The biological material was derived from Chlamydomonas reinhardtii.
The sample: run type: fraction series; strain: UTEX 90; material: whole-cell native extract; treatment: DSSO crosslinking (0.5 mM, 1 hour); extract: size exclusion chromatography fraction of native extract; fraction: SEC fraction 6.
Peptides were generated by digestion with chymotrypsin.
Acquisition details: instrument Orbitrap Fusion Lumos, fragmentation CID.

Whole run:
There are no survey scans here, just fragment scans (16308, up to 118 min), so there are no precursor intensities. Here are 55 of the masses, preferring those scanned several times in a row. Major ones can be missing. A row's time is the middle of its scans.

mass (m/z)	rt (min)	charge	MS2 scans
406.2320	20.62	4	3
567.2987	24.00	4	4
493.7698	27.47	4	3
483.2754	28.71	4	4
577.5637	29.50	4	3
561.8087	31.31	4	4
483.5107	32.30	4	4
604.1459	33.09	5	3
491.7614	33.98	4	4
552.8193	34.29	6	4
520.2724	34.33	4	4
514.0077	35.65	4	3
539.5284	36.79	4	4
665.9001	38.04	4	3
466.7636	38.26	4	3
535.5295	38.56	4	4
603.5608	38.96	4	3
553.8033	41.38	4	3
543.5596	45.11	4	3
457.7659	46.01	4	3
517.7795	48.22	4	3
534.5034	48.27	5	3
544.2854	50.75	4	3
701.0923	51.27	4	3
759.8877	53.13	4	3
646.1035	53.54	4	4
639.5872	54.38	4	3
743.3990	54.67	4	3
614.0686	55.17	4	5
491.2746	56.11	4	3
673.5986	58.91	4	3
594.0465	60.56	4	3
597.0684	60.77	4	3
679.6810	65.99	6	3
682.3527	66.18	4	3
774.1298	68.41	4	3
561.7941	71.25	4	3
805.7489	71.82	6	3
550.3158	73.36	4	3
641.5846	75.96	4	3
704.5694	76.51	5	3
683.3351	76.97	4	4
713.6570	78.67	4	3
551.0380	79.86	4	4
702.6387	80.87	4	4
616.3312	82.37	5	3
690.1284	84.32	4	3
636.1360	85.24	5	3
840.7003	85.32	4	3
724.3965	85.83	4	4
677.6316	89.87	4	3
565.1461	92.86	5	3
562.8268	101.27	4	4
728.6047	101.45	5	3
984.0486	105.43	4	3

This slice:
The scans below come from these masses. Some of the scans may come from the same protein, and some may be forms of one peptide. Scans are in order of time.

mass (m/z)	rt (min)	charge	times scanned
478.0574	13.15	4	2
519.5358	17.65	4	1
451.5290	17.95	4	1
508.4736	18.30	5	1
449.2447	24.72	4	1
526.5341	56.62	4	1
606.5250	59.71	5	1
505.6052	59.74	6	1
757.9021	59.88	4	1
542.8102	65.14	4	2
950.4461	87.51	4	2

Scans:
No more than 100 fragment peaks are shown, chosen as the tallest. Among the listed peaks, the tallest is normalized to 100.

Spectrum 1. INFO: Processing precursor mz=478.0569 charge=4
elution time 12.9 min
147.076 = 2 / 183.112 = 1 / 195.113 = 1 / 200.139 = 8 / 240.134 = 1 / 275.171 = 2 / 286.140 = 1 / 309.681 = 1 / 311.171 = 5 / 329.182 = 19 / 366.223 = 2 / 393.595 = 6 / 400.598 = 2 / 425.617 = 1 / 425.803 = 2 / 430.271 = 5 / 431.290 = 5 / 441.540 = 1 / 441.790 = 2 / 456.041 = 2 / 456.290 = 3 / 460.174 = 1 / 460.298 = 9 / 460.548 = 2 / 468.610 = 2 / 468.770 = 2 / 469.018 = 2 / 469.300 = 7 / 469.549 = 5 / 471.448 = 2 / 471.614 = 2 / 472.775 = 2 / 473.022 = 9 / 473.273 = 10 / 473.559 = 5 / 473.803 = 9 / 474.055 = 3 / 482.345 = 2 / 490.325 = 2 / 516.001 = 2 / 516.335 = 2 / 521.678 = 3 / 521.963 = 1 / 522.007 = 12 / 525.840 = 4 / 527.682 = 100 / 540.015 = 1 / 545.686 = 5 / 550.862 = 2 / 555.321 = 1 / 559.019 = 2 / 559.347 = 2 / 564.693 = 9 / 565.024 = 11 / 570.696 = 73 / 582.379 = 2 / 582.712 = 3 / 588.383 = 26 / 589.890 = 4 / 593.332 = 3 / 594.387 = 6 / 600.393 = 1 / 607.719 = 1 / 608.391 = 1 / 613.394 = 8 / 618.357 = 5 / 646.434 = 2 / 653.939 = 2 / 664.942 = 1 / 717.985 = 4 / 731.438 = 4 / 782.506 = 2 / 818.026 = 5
Explained peaks: 147.076 y(1); 275.171 y(2); 618.357 y(5); 309.681 y(5)++; 731.438 y(6); 366.223 y(6)++; 430.271 y(7)++; 550.862 y(9)++; 600.393 y(10)++; 400.598 y(10)+++; 527.682 y(13)+++; 570.696 y(14)+++; 613.394 y(15)+++; 200.139 b(2); 329.182 b(3); 525.840 b(9)++; 589.890 b(10)++; 393.595 b(10)+++; 646.434 b(11)++; 431.290 b(11)+++; 460.298 b(12)+++; 818.026 b(14)++; 545.686 b(14)+++; 588.383 b(15)+++; 782.506 y(13)-NH3++; 183.112 b(2)-NH3; 311.171 b(3)-H2O; 473.559 precursor-H2O++++; 473.803 precursor-NH3++++; 474.055 precursor-NH3++++ 13C
Peptide call: AKEPRKVIKKISQKKQ
ID confidence: confident, 99%
From: 60S ribosomal protein L27 (CHLRE_17g701650v5, A8IQC1)

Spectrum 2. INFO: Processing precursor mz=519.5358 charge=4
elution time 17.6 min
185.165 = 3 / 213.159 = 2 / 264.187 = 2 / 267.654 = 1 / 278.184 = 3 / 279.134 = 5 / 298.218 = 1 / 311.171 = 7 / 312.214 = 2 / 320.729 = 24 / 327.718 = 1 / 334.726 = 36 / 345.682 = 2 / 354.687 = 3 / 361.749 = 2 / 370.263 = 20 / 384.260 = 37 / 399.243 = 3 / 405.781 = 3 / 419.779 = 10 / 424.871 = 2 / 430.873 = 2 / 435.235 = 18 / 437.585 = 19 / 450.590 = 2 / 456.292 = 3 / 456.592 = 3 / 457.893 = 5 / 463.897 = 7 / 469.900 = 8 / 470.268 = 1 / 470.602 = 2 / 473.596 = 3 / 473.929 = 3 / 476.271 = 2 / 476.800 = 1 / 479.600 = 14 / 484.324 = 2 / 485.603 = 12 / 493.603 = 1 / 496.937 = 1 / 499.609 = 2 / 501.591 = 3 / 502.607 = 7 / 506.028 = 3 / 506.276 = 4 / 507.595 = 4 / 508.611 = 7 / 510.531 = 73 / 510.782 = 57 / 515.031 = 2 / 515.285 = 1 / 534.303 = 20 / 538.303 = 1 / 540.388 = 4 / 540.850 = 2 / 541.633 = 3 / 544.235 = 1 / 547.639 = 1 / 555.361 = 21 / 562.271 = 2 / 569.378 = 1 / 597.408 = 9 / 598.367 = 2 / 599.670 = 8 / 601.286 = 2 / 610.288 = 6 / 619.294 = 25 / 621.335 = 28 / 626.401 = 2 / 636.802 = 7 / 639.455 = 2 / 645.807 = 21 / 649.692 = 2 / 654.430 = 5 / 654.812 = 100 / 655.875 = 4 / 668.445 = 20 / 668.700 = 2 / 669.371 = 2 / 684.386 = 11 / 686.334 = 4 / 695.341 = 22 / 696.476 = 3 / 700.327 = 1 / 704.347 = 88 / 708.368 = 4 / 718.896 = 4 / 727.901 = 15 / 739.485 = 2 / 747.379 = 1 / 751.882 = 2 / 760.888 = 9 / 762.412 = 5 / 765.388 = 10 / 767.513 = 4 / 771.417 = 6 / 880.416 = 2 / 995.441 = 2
Explained peaks: 279.134 y(2); 435.235 y(3); 534.303 y(4); 267.654 y(4)++; 621.335 y(5); 311.171 y(5)++; 708.368 y(6); 354.687 y(6)++; 765.388 y(7); 880.416 y(8); 995.441 y(9); 562.271 y(10)++; 619.294 y(11)++; 654.812 y(12)++; 704.347 y(13)++; 469.900 y(13)+++; 760.888 y(14)++; 507.595 y(14)+++; 649.692 y(18)+++; 668.700 y(19)+++; 456.292 b(5); 555.361 b(6); 278.184 b(6)++; 668.445 b(7); 334.726 b(7)++; 767.513 b(8); 384.260 b(8)++; 419.779 b(9)++; 476.800 b(10)++; 540.850 b(11)++; 598.367 b(12)++; 399.243 b(12)+++; 655.875 b(13)++; 437.585 b(13)+++; 684.386 b(14)++; 456.592 b(14)+++; 727.901 b(15)++; 485.603 b(15)+++; 771.417 b(16)++; 547.639 b(17)+++; 599.670 b(18)+++; 345.682 y(6)-H2O++; 747.379 y(7)-H2O; 610.288 y(11)-H2O++; 645.807 y(12)-H2O++; 695.341 y(13)-H2O++; 751.882 y(14)-H2O++; 718.896 b(15)-H2O++; 762.412 b(16)-H2O++; 515.031 precursor-H2O++++; 185.165 internal VI-CO; 213.159 internal VI; 515.285 precursor-H2O++++ 13C
Peptide call: AGKKAVIVANKDDGSSVRPY
ID confidence: confident, 99%
From: 60S ribosomal protein L27 (CHLRE_17g701650v5, A8IQC1)

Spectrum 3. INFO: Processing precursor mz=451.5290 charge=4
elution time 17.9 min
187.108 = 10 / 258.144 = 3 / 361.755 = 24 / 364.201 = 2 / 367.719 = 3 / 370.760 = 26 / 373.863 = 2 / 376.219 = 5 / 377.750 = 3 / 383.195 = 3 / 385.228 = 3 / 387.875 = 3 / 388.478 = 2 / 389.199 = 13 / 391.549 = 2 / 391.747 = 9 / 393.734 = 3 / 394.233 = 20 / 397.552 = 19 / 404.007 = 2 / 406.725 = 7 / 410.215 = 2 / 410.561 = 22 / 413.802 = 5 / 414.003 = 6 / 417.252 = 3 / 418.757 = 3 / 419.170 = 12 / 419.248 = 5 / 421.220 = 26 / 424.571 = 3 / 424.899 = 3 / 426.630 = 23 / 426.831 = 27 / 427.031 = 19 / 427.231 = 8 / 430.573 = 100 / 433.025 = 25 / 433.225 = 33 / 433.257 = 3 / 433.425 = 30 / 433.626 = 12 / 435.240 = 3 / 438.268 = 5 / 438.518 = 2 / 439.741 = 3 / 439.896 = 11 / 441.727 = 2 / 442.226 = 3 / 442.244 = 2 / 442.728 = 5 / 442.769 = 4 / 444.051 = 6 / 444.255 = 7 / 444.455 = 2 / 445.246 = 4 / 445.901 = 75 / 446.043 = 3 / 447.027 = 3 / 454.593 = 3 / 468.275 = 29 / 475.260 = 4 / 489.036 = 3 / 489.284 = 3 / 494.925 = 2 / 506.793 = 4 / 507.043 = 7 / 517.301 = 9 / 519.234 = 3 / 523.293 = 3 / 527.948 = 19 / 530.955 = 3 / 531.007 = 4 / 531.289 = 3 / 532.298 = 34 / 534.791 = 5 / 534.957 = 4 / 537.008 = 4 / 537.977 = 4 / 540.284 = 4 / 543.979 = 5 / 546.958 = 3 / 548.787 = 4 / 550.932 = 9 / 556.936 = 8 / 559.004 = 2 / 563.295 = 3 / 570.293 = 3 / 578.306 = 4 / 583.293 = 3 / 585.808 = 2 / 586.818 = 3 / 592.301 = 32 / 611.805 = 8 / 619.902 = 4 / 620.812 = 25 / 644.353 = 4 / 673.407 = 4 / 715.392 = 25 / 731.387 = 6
Explained peaks: no ion series assigned
Peptide call: unidentified

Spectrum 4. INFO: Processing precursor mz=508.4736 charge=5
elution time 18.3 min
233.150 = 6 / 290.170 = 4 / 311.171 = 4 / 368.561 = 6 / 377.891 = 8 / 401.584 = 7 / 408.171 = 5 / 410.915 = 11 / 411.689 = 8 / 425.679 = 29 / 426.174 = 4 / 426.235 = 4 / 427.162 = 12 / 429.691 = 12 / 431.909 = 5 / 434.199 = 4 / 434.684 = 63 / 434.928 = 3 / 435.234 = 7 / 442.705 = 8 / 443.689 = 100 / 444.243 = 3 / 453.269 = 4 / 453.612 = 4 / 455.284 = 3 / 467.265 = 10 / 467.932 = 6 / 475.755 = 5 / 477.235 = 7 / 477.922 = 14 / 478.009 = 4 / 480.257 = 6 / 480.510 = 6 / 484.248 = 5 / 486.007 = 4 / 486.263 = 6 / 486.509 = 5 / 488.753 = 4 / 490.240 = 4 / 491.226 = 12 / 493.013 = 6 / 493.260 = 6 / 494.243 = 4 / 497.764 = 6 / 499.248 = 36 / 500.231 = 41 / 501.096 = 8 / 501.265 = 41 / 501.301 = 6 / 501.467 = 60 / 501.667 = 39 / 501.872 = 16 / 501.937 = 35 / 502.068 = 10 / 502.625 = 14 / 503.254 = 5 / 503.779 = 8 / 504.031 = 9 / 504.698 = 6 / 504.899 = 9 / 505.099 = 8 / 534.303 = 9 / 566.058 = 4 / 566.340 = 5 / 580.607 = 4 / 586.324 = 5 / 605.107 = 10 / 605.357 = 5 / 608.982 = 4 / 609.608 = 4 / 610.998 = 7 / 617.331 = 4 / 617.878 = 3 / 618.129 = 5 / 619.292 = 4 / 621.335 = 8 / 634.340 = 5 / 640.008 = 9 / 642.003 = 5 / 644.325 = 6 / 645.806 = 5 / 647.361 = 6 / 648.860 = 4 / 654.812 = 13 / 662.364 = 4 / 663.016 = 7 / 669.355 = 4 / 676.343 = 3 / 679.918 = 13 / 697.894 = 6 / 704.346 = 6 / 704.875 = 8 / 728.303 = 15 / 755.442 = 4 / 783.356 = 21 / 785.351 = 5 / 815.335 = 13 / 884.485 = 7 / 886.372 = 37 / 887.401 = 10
Against scan 2, the neutral mass is about 463.22 Da heavier. Recurring here: that scan's y(3), y(4), y(5), y(5)++, y(11)++, y(12)++ and y(13)++. Shifted by that mass, divided by the ion's charge: scan 2's b(7)++ to 566.340 (b(11)++ here), b(14)+++ to 610.998 (b(18)+++ here), b(15)+++ to 640.008 (b(19)+++ here).
Explained peaks: 435.234 y(3); 534.303 y(4); 621.335 y(5); 311.171 y(5)++; 619.292 y(11)++; 654.812 y(12)++; 704.346 y(13)++; 566.340 b(11)++; 377.891 b(11)+++; 410.915 b(12)+++; 610.998 b(18)+++; 640.008 b(19)+++; 645.806 y(12)-H2O++
Peptide call: SGRYAGKKAVIVANKDDGSSVRPY
ID confidence: probable, 90%
From: 60S ribosomal protein L27 (CHLRE_17g701650v5, A8IQC1)

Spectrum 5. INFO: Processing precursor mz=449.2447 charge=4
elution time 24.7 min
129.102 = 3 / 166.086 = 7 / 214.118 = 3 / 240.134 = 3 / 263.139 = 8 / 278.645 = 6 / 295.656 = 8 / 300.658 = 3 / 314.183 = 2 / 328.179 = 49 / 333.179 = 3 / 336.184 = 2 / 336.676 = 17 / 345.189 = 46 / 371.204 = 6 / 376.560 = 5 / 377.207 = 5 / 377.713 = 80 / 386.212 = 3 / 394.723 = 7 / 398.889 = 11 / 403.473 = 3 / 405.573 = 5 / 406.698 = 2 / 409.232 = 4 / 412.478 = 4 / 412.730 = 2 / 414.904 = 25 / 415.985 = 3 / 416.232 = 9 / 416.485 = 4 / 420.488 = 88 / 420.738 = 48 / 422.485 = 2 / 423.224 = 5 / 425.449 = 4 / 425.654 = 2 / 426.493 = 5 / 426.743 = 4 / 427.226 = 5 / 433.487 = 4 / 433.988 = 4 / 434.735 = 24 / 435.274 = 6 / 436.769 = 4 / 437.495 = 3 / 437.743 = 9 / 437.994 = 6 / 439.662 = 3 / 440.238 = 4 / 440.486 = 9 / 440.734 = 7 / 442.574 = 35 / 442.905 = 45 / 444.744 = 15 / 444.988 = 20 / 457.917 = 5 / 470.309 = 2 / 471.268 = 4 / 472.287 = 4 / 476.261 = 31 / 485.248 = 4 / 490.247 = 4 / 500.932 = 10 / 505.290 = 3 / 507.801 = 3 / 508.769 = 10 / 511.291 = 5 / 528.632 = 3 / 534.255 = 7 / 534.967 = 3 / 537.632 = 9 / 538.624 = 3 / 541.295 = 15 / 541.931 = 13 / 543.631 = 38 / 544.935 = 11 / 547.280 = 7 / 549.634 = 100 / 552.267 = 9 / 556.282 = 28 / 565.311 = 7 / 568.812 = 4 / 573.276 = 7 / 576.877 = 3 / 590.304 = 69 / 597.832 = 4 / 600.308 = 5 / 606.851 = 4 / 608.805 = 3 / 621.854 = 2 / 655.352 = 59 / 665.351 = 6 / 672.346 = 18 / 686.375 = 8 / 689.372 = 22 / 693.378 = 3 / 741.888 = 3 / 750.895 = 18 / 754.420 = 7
Explained peaks: 166.086 y(1); 423.224 y(3); 552.267 y(4); 665.351 y(5); 333.179 y(5)++; 597.832 y(9)++; 398.889 y(9)+++; 420.488 y(13)++++; 471.268 b(4); 600.308 b(5); 300.658 b(5)++; 508.769 b(8)++; 565.311 b(9)++; 377.207 b(9)+++; 621.854 b(10)++; 414.904 b(10)+++; 686.375 b(11)++; 457.917 b(11)+++; 750.895 b(12)++; 500.932 b(12)+++; 543.631 b(13)+++; 534.255 y(4)-H2O; 741.888 b(12)-H2O++; 444.744 precursor-H2O++++; 444.988 precursor-NH3++++; 420.738 y(13)++++ 13C
Peptide call: DARKEC(cam)KKLLEEKF
ID confidence: confident, 99%
From: 60S ribosomal protein L27 (CHLRE_17g701650v5, A8IQC1)

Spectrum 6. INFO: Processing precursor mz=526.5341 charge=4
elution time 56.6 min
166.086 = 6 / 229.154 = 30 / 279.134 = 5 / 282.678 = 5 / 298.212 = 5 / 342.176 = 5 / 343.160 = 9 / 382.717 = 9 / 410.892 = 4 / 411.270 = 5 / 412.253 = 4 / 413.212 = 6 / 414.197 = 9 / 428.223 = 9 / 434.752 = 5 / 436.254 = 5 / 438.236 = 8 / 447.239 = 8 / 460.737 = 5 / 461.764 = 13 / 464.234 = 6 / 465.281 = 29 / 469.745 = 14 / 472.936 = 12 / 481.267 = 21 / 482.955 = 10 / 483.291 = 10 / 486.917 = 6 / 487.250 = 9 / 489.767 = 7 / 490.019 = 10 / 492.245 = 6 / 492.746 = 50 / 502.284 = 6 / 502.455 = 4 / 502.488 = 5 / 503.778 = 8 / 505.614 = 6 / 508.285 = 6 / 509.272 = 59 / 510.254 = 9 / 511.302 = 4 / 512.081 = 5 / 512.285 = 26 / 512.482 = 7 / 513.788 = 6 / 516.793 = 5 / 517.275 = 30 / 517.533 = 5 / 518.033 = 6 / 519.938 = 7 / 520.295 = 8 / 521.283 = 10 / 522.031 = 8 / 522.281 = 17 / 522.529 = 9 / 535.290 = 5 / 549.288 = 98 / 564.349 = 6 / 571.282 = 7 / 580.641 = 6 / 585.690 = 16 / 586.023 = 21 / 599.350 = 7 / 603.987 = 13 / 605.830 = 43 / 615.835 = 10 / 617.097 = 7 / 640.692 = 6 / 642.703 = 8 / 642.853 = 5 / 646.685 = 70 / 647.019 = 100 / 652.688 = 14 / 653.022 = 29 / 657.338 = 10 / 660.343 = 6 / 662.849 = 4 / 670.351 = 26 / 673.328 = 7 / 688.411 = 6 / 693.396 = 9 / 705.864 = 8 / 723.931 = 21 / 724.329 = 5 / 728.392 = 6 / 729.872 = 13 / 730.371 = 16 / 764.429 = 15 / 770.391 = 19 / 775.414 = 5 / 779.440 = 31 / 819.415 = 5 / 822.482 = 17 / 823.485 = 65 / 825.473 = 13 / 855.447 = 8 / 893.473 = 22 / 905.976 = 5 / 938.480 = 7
Explained peaks: 166.086 y(1); 436.254 y(4); 564.349 y(5); 282.678 y(5)++; 693.396 y(6); 764.429 y(7); 382.717 y(7)++; 893.473 y(8); 447.239 y(8)++; 503.778 y(9)++; 855.447 b(8); 428.223 b(8)++; 492.746 b(9)++; 549.288 b(10)++; 605.830 b(11)++; 670.351 b(12)++; 705.864 b(13)++; 770.391 b(14)++; 603.987 b(17)+++; 646.685 b(18)+++; 438.236 y(8)-H2O++; 615.835 y(11)-H2O++; 522.031 precursor-H2O++++; 522.281 precursor-NH3++++; 343.160 internal EAAA; 522.529 precursor-NH3++++ 13C; 647.019 b(18)+++ 13C
Peptide call: RREAAAAEELIEAEKAAKF
ID confidence: probable, 90%
From: Uncharacterized protein (CHLRE_06g278255v5, A0A2K3DPC8)

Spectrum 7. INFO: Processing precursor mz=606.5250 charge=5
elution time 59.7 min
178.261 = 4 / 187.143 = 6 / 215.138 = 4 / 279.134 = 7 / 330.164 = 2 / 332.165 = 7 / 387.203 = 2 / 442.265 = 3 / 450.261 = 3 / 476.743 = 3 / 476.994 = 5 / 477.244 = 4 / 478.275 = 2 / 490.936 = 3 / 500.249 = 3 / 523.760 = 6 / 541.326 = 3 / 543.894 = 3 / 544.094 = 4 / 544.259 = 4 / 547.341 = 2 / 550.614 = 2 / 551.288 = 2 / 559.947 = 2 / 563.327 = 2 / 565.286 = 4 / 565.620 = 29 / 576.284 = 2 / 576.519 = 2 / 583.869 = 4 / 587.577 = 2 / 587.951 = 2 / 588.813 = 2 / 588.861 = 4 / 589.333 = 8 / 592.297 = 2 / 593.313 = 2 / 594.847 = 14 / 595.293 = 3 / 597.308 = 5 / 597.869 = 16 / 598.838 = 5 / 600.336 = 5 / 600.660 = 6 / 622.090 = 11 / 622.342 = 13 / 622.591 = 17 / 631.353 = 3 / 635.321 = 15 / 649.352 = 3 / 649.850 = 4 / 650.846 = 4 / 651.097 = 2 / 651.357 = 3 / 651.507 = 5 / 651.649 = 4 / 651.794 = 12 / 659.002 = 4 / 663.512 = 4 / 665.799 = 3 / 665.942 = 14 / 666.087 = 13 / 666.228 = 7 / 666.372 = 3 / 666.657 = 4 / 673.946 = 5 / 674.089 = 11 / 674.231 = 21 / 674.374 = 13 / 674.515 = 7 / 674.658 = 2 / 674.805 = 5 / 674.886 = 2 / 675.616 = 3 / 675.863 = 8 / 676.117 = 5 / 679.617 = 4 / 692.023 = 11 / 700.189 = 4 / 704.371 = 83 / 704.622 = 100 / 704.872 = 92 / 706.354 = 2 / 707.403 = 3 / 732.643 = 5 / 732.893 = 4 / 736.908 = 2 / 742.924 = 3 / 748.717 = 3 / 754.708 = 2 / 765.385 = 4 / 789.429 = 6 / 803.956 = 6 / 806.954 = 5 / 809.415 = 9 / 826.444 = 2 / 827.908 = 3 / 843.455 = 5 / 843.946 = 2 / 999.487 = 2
Explained peaks: 332.165 y(5)++; 635.321 y(17)+++; 659.002 y(18)+++; 692.023 y(19)+++; 748.717 y(21)+++; 215.138 b(2); 330.164 b(3); 544.259 b(5); 478.275 b(9)++; 563.327 b(11)++; 789.429 b(23)+++; 187.143 a(2)
Peptide call: TLDVDLKAVVAPEAIESAAKKTDARKEC(cam)
ID confidence: unlikely, 30%
Also possible: HETDIVRDLQHRVNARHRARAQRHG - unlikely, 20%; something else - possible, 50%
Another sequence also explains some of the peaks.
From: 60S ribosomal protein L27 (CHLRE_17g701650v5, A8IQC1), if the peptide is right

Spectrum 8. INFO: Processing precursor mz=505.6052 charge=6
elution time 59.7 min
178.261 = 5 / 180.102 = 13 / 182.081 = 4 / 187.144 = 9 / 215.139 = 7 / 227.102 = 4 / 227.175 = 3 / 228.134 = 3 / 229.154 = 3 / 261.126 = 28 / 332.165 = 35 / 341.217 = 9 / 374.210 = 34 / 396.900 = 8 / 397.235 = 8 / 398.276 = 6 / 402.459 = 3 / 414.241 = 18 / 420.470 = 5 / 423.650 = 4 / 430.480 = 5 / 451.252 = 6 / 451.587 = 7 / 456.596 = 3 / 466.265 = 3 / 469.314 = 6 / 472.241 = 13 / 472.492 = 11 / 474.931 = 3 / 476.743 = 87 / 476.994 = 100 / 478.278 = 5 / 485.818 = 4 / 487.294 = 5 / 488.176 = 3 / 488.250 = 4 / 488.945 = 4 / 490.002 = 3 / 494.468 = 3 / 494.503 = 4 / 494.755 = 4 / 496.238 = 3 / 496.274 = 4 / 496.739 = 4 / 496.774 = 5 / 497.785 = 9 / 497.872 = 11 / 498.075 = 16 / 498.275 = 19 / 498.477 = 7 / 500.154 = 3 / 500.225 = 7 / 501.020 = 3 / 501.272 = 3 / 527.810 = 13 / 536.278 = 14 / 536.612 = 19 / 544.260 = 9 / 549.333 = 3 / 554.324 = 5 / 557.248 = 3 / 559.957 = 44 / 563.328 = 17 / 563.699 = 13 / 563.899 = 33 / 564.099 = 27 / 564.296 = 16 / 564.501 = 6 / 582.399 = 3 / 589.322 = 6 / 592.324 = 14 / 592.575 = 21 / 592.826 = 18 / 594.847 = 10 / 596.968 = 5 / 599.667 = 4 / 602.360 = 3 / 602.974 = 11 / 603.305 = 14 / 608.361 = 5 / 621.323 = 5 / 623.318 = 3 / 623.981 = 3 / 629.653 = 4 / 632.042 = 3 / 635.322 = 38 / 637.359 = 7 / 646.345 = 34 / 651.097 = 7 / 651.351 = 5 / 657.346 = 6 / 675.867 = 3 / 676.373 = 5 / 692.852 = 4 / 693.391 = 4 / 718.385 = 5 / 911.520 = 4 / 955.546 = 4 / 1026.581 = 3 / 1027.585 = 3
Explained peaks: 332.165 y(5)++; 536.278 y(14)+++; 559.957 y(15)+++; 602.974 y(16)+++; 635.322 y(17)+++; 215.139 b(2); 544.260 b(5); 657.346 b(6); 955.546 b(9); 478.278 b(9)++; 527.810 b(10)++; 563.328 b(11)++; 676.373 b(13)++; 554.324 b(11)-H2O++; 187.144 a(2); 341.217 internal AVVA; 398.276 internal KAVV; 536.612 y(14)+++ 13C; 603.305 y(16)+++ 13C
Peptide call: TLDVDLKAVVAPEAIESAAKKTDARKEC(cam)
ID confidence: possible, 60%
Also possible: something else - possible, 40%
From: 60S ribosomal protein L27 (CHLRE_17g701650v5, A8IQC1), if the peptide is right

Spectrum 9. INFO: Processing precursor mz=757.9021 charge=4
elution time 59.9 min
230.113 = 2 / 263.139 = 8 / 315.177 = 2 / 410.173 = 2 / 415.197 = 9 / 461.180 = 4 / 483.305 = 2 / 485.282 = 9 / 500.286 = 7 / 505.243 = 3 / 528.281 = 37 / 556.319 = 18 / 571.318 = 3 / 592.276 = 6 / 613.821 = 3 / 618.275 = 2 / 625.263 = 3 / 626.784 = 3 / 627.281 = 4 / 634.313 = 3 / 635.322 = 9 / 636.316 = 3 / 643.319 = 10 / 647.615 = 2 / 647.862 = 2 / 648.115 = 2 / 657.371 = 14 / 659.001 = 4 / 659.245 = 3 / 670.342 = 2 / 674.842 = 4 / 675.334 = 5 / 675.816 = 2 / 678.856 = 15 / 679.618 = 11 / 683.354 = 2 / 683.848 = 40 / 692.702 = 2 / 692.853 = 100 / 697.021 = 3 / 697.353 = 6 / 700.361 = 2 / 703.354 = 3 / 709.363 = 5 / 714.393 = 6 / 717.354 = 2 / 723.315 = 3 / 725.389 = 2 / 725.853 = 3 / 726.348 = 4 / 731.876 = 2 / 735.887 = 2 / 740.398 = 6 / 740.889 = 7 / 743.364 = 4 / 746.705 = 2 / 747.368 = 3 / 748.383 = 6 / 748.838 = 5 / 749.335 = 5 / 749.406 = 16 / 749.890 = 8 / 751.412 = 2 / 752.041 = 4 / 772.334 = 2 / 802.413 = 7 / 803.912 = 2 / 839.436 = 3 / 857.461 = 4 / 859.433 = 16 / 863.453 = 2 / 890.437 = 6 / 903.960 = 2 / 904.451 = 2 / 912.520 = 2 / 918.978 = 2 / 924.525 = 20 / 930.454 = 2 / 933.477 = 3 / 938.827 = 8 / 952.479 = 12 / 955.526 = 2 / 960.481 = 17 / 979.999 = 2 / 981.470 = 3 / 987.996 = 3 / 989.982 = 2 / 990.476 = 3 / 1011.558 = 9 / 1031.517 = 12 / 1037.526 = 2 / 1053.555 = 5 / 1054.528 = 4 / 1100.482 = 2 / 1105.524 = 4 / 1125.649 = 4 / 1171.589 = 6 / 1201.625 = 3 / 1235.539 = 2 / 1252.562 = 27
Explained peaks: 747.368 y(13)++; 803.912 y(14)++; 839.436 y(15)++; 903.960 y(16)++; 952.479 y(17)++; 635.322 y(17)+++; 987.996 y(18)++; 659.001 y(18)+++; 1037.526 y(19)++; 938.827 y(26)+++; 1125.649 b(11); 1011.558 b(20)++; 990.476 y(8)-NH3
Peptide call: TLDVDLKAVVAPEAIESAAKKTDARKEC(cam)
ID confidence: likely, 75%
Also possible: something else - unlikely, 25%
From: 60S ribosomal protein L27 (CHLRE_17g701650v5, A8IQC1), if the peptide is right

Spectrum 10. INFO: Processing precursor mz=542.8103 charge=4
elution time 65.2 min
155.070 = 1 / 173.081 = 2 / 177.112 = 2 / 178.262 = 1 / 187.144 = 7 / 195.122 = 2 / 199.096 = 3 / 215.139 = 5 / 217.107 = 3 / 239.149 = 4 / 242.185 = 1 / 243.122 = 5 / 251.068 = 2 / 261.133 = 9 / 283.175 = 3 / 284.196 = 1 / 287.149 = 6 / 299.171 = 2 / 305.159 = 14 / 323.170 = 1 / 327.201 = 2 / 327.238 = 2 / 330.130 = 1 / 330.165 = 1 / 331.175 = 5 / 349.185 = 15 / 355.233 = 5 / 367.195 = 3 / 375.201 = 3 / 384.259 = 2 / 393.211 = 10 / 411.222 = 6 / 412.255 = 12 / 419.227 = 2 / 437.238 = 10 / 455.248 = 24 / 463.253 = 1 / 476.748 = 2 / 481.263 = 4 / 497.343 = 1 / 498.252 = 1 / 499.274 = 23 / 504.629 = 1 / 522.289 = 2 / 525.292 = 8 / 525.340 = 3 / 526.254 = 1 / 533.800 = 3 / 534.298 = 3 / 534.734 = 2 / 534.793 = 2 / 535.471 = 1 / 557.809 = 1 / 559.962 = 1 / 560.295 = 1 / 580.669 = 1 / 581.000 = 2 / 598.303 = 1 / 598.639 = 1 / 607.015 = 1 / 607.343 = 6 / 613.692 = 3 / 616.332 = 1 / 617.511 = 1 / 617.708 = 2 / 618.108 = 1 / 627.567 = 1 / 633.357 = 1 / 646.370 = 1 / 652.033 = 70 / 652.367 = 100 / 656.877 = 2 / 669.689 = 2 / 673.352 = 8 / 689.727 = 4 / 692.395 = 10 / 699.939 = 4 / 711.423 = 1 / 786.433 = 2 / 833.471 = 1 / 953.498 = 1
Explained peaks: 633.357 y(6); 522.289 y(10)++; 557.809 y(11)++; 607.343 y(12)++; 656.877 y(13)++; 692.395 y(14)++; 504.629 y(15)+++; 580.669 y(17)+++; 613.692 y(18)+++; 652.033 y(19)+++; 689.727 y(20)+++; 215.139 b(2); 330.165 b(3); 616.332 y(6)-NH3; 411.222 b(4)-H2O; 526.254 b(5)-H2O; 187.144 a(2); 330.130 internal DVD; 652.367 y(19)+++ 13C
Peptide call: TLDVDLKAVVAPEAIESAAKK
ID confidence: confident, 99%
From: 60S ribosomal protein L27 (CHLRE_17g701650v5, A8IQC1)

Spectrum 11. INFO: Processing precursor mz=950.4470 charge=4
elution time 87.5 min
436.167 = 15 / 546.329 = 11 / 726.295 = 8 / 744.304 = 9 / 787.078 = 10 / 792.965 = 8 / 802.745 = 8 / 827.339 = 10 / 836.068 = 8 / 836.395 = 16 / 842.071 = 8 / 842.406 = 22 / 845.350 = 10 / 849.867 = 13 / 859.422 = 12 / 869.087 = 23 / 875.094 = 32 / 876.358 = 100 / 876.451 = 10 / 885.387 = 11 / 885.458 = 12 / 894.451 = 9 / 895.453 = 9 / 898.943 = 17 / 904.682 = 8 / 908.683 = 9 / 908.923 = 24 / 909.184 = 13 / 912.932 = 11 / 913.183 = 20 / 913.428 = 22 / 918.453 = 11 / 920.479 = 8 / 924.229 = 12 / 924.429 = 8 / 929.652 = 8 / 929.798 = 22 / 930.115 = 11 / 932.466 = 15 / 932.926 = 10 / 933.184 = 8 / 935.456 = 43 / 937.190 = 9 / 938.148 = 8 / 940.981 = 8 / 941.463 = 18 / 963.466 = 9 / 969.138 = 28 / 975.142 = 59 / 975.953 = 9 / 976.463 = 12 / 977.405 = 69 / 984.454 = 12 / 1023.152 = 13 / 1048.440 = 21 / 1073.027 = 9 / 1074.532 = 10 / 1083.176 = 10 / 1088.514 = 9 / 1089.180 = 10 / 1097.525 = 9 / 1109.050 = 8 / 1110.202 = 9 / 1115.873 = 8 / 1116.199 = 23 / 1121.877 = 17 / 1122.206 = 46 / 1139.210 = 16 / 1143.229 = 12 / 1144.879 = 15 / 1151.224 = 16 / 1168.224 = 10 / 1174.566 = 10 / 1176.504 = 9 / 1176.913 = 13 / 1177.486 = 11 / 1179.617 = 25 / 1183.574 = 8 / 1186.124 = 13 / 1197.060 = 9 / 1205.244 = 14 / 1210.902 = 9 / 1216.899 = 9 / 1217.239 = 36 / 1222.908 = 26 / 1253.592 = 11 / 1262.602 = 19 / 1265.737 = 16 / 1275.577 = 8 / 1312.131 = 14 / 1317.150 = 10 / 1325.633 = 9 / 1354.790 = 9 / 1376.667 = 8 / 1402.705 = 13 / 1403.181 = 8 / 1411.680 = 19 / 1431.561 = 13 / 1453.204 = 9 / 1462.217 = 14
Explained peaks: no ion series assigned
Peptide call: none found

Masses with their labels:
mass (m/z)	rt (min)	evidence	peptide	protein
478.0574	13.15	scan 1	AKEPRKVIKKISQKKQ	60S ribosomal protein L27 (A8IQC1)
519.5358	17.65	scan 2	AGKKAVIVANKDDGSSVRPY	60S ribosomal protein L27 (A8IQC1)
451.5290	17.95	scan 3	not assigned	-
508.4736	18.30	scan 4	SGRYAGKKAVIVANKDDGSSVRPY	60S ribosomal protein L27 (A8IQC1)
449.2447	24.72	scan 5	DARKEC(cam)KKLLEEKF	60S ribosomal protein L27 (A8IQC1)
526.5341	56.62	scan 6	RREAAAAEELIEAEKAAKF	Uncharacterized protein (A0A2K3DPC8)
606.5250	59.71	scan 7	TLDVDLKAVVAPEAIESAAKKTDARKEC(cam) (only a guess)	60S ribosomal protein L27 (A8IQC1), if the peptide is right
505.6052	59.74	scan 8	TLDVDLKAVVAPEAIESAAKKTDARKEC(cam) (uncertain)	60S ribosomal protein L27 (A8IQC1), if the peptide is right
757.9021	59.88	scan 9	TLDVDLKAVVAPEAIESAAKKTDARKEC(cam) (uncertain)	60S ribosomal protein L27 (A8IQC1), if the peptide is right
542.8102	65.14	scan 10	TLDVDLKAVVAPEAIESAAKK	60S ribosomal protein L27 (A8IQC1)
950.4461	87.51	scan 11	not assigned	-

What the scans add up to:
- Scans 1, 2, 4, 5 and 10: 5 peptides of 60S ribosomal protein L27 (CHLRE_17g701650v5, A8IQC1). These scans cover residues 15-38, 47-62, 86-106 and 108-121 of its 135 residues. Scans 7, 8 and 9 may belong here too.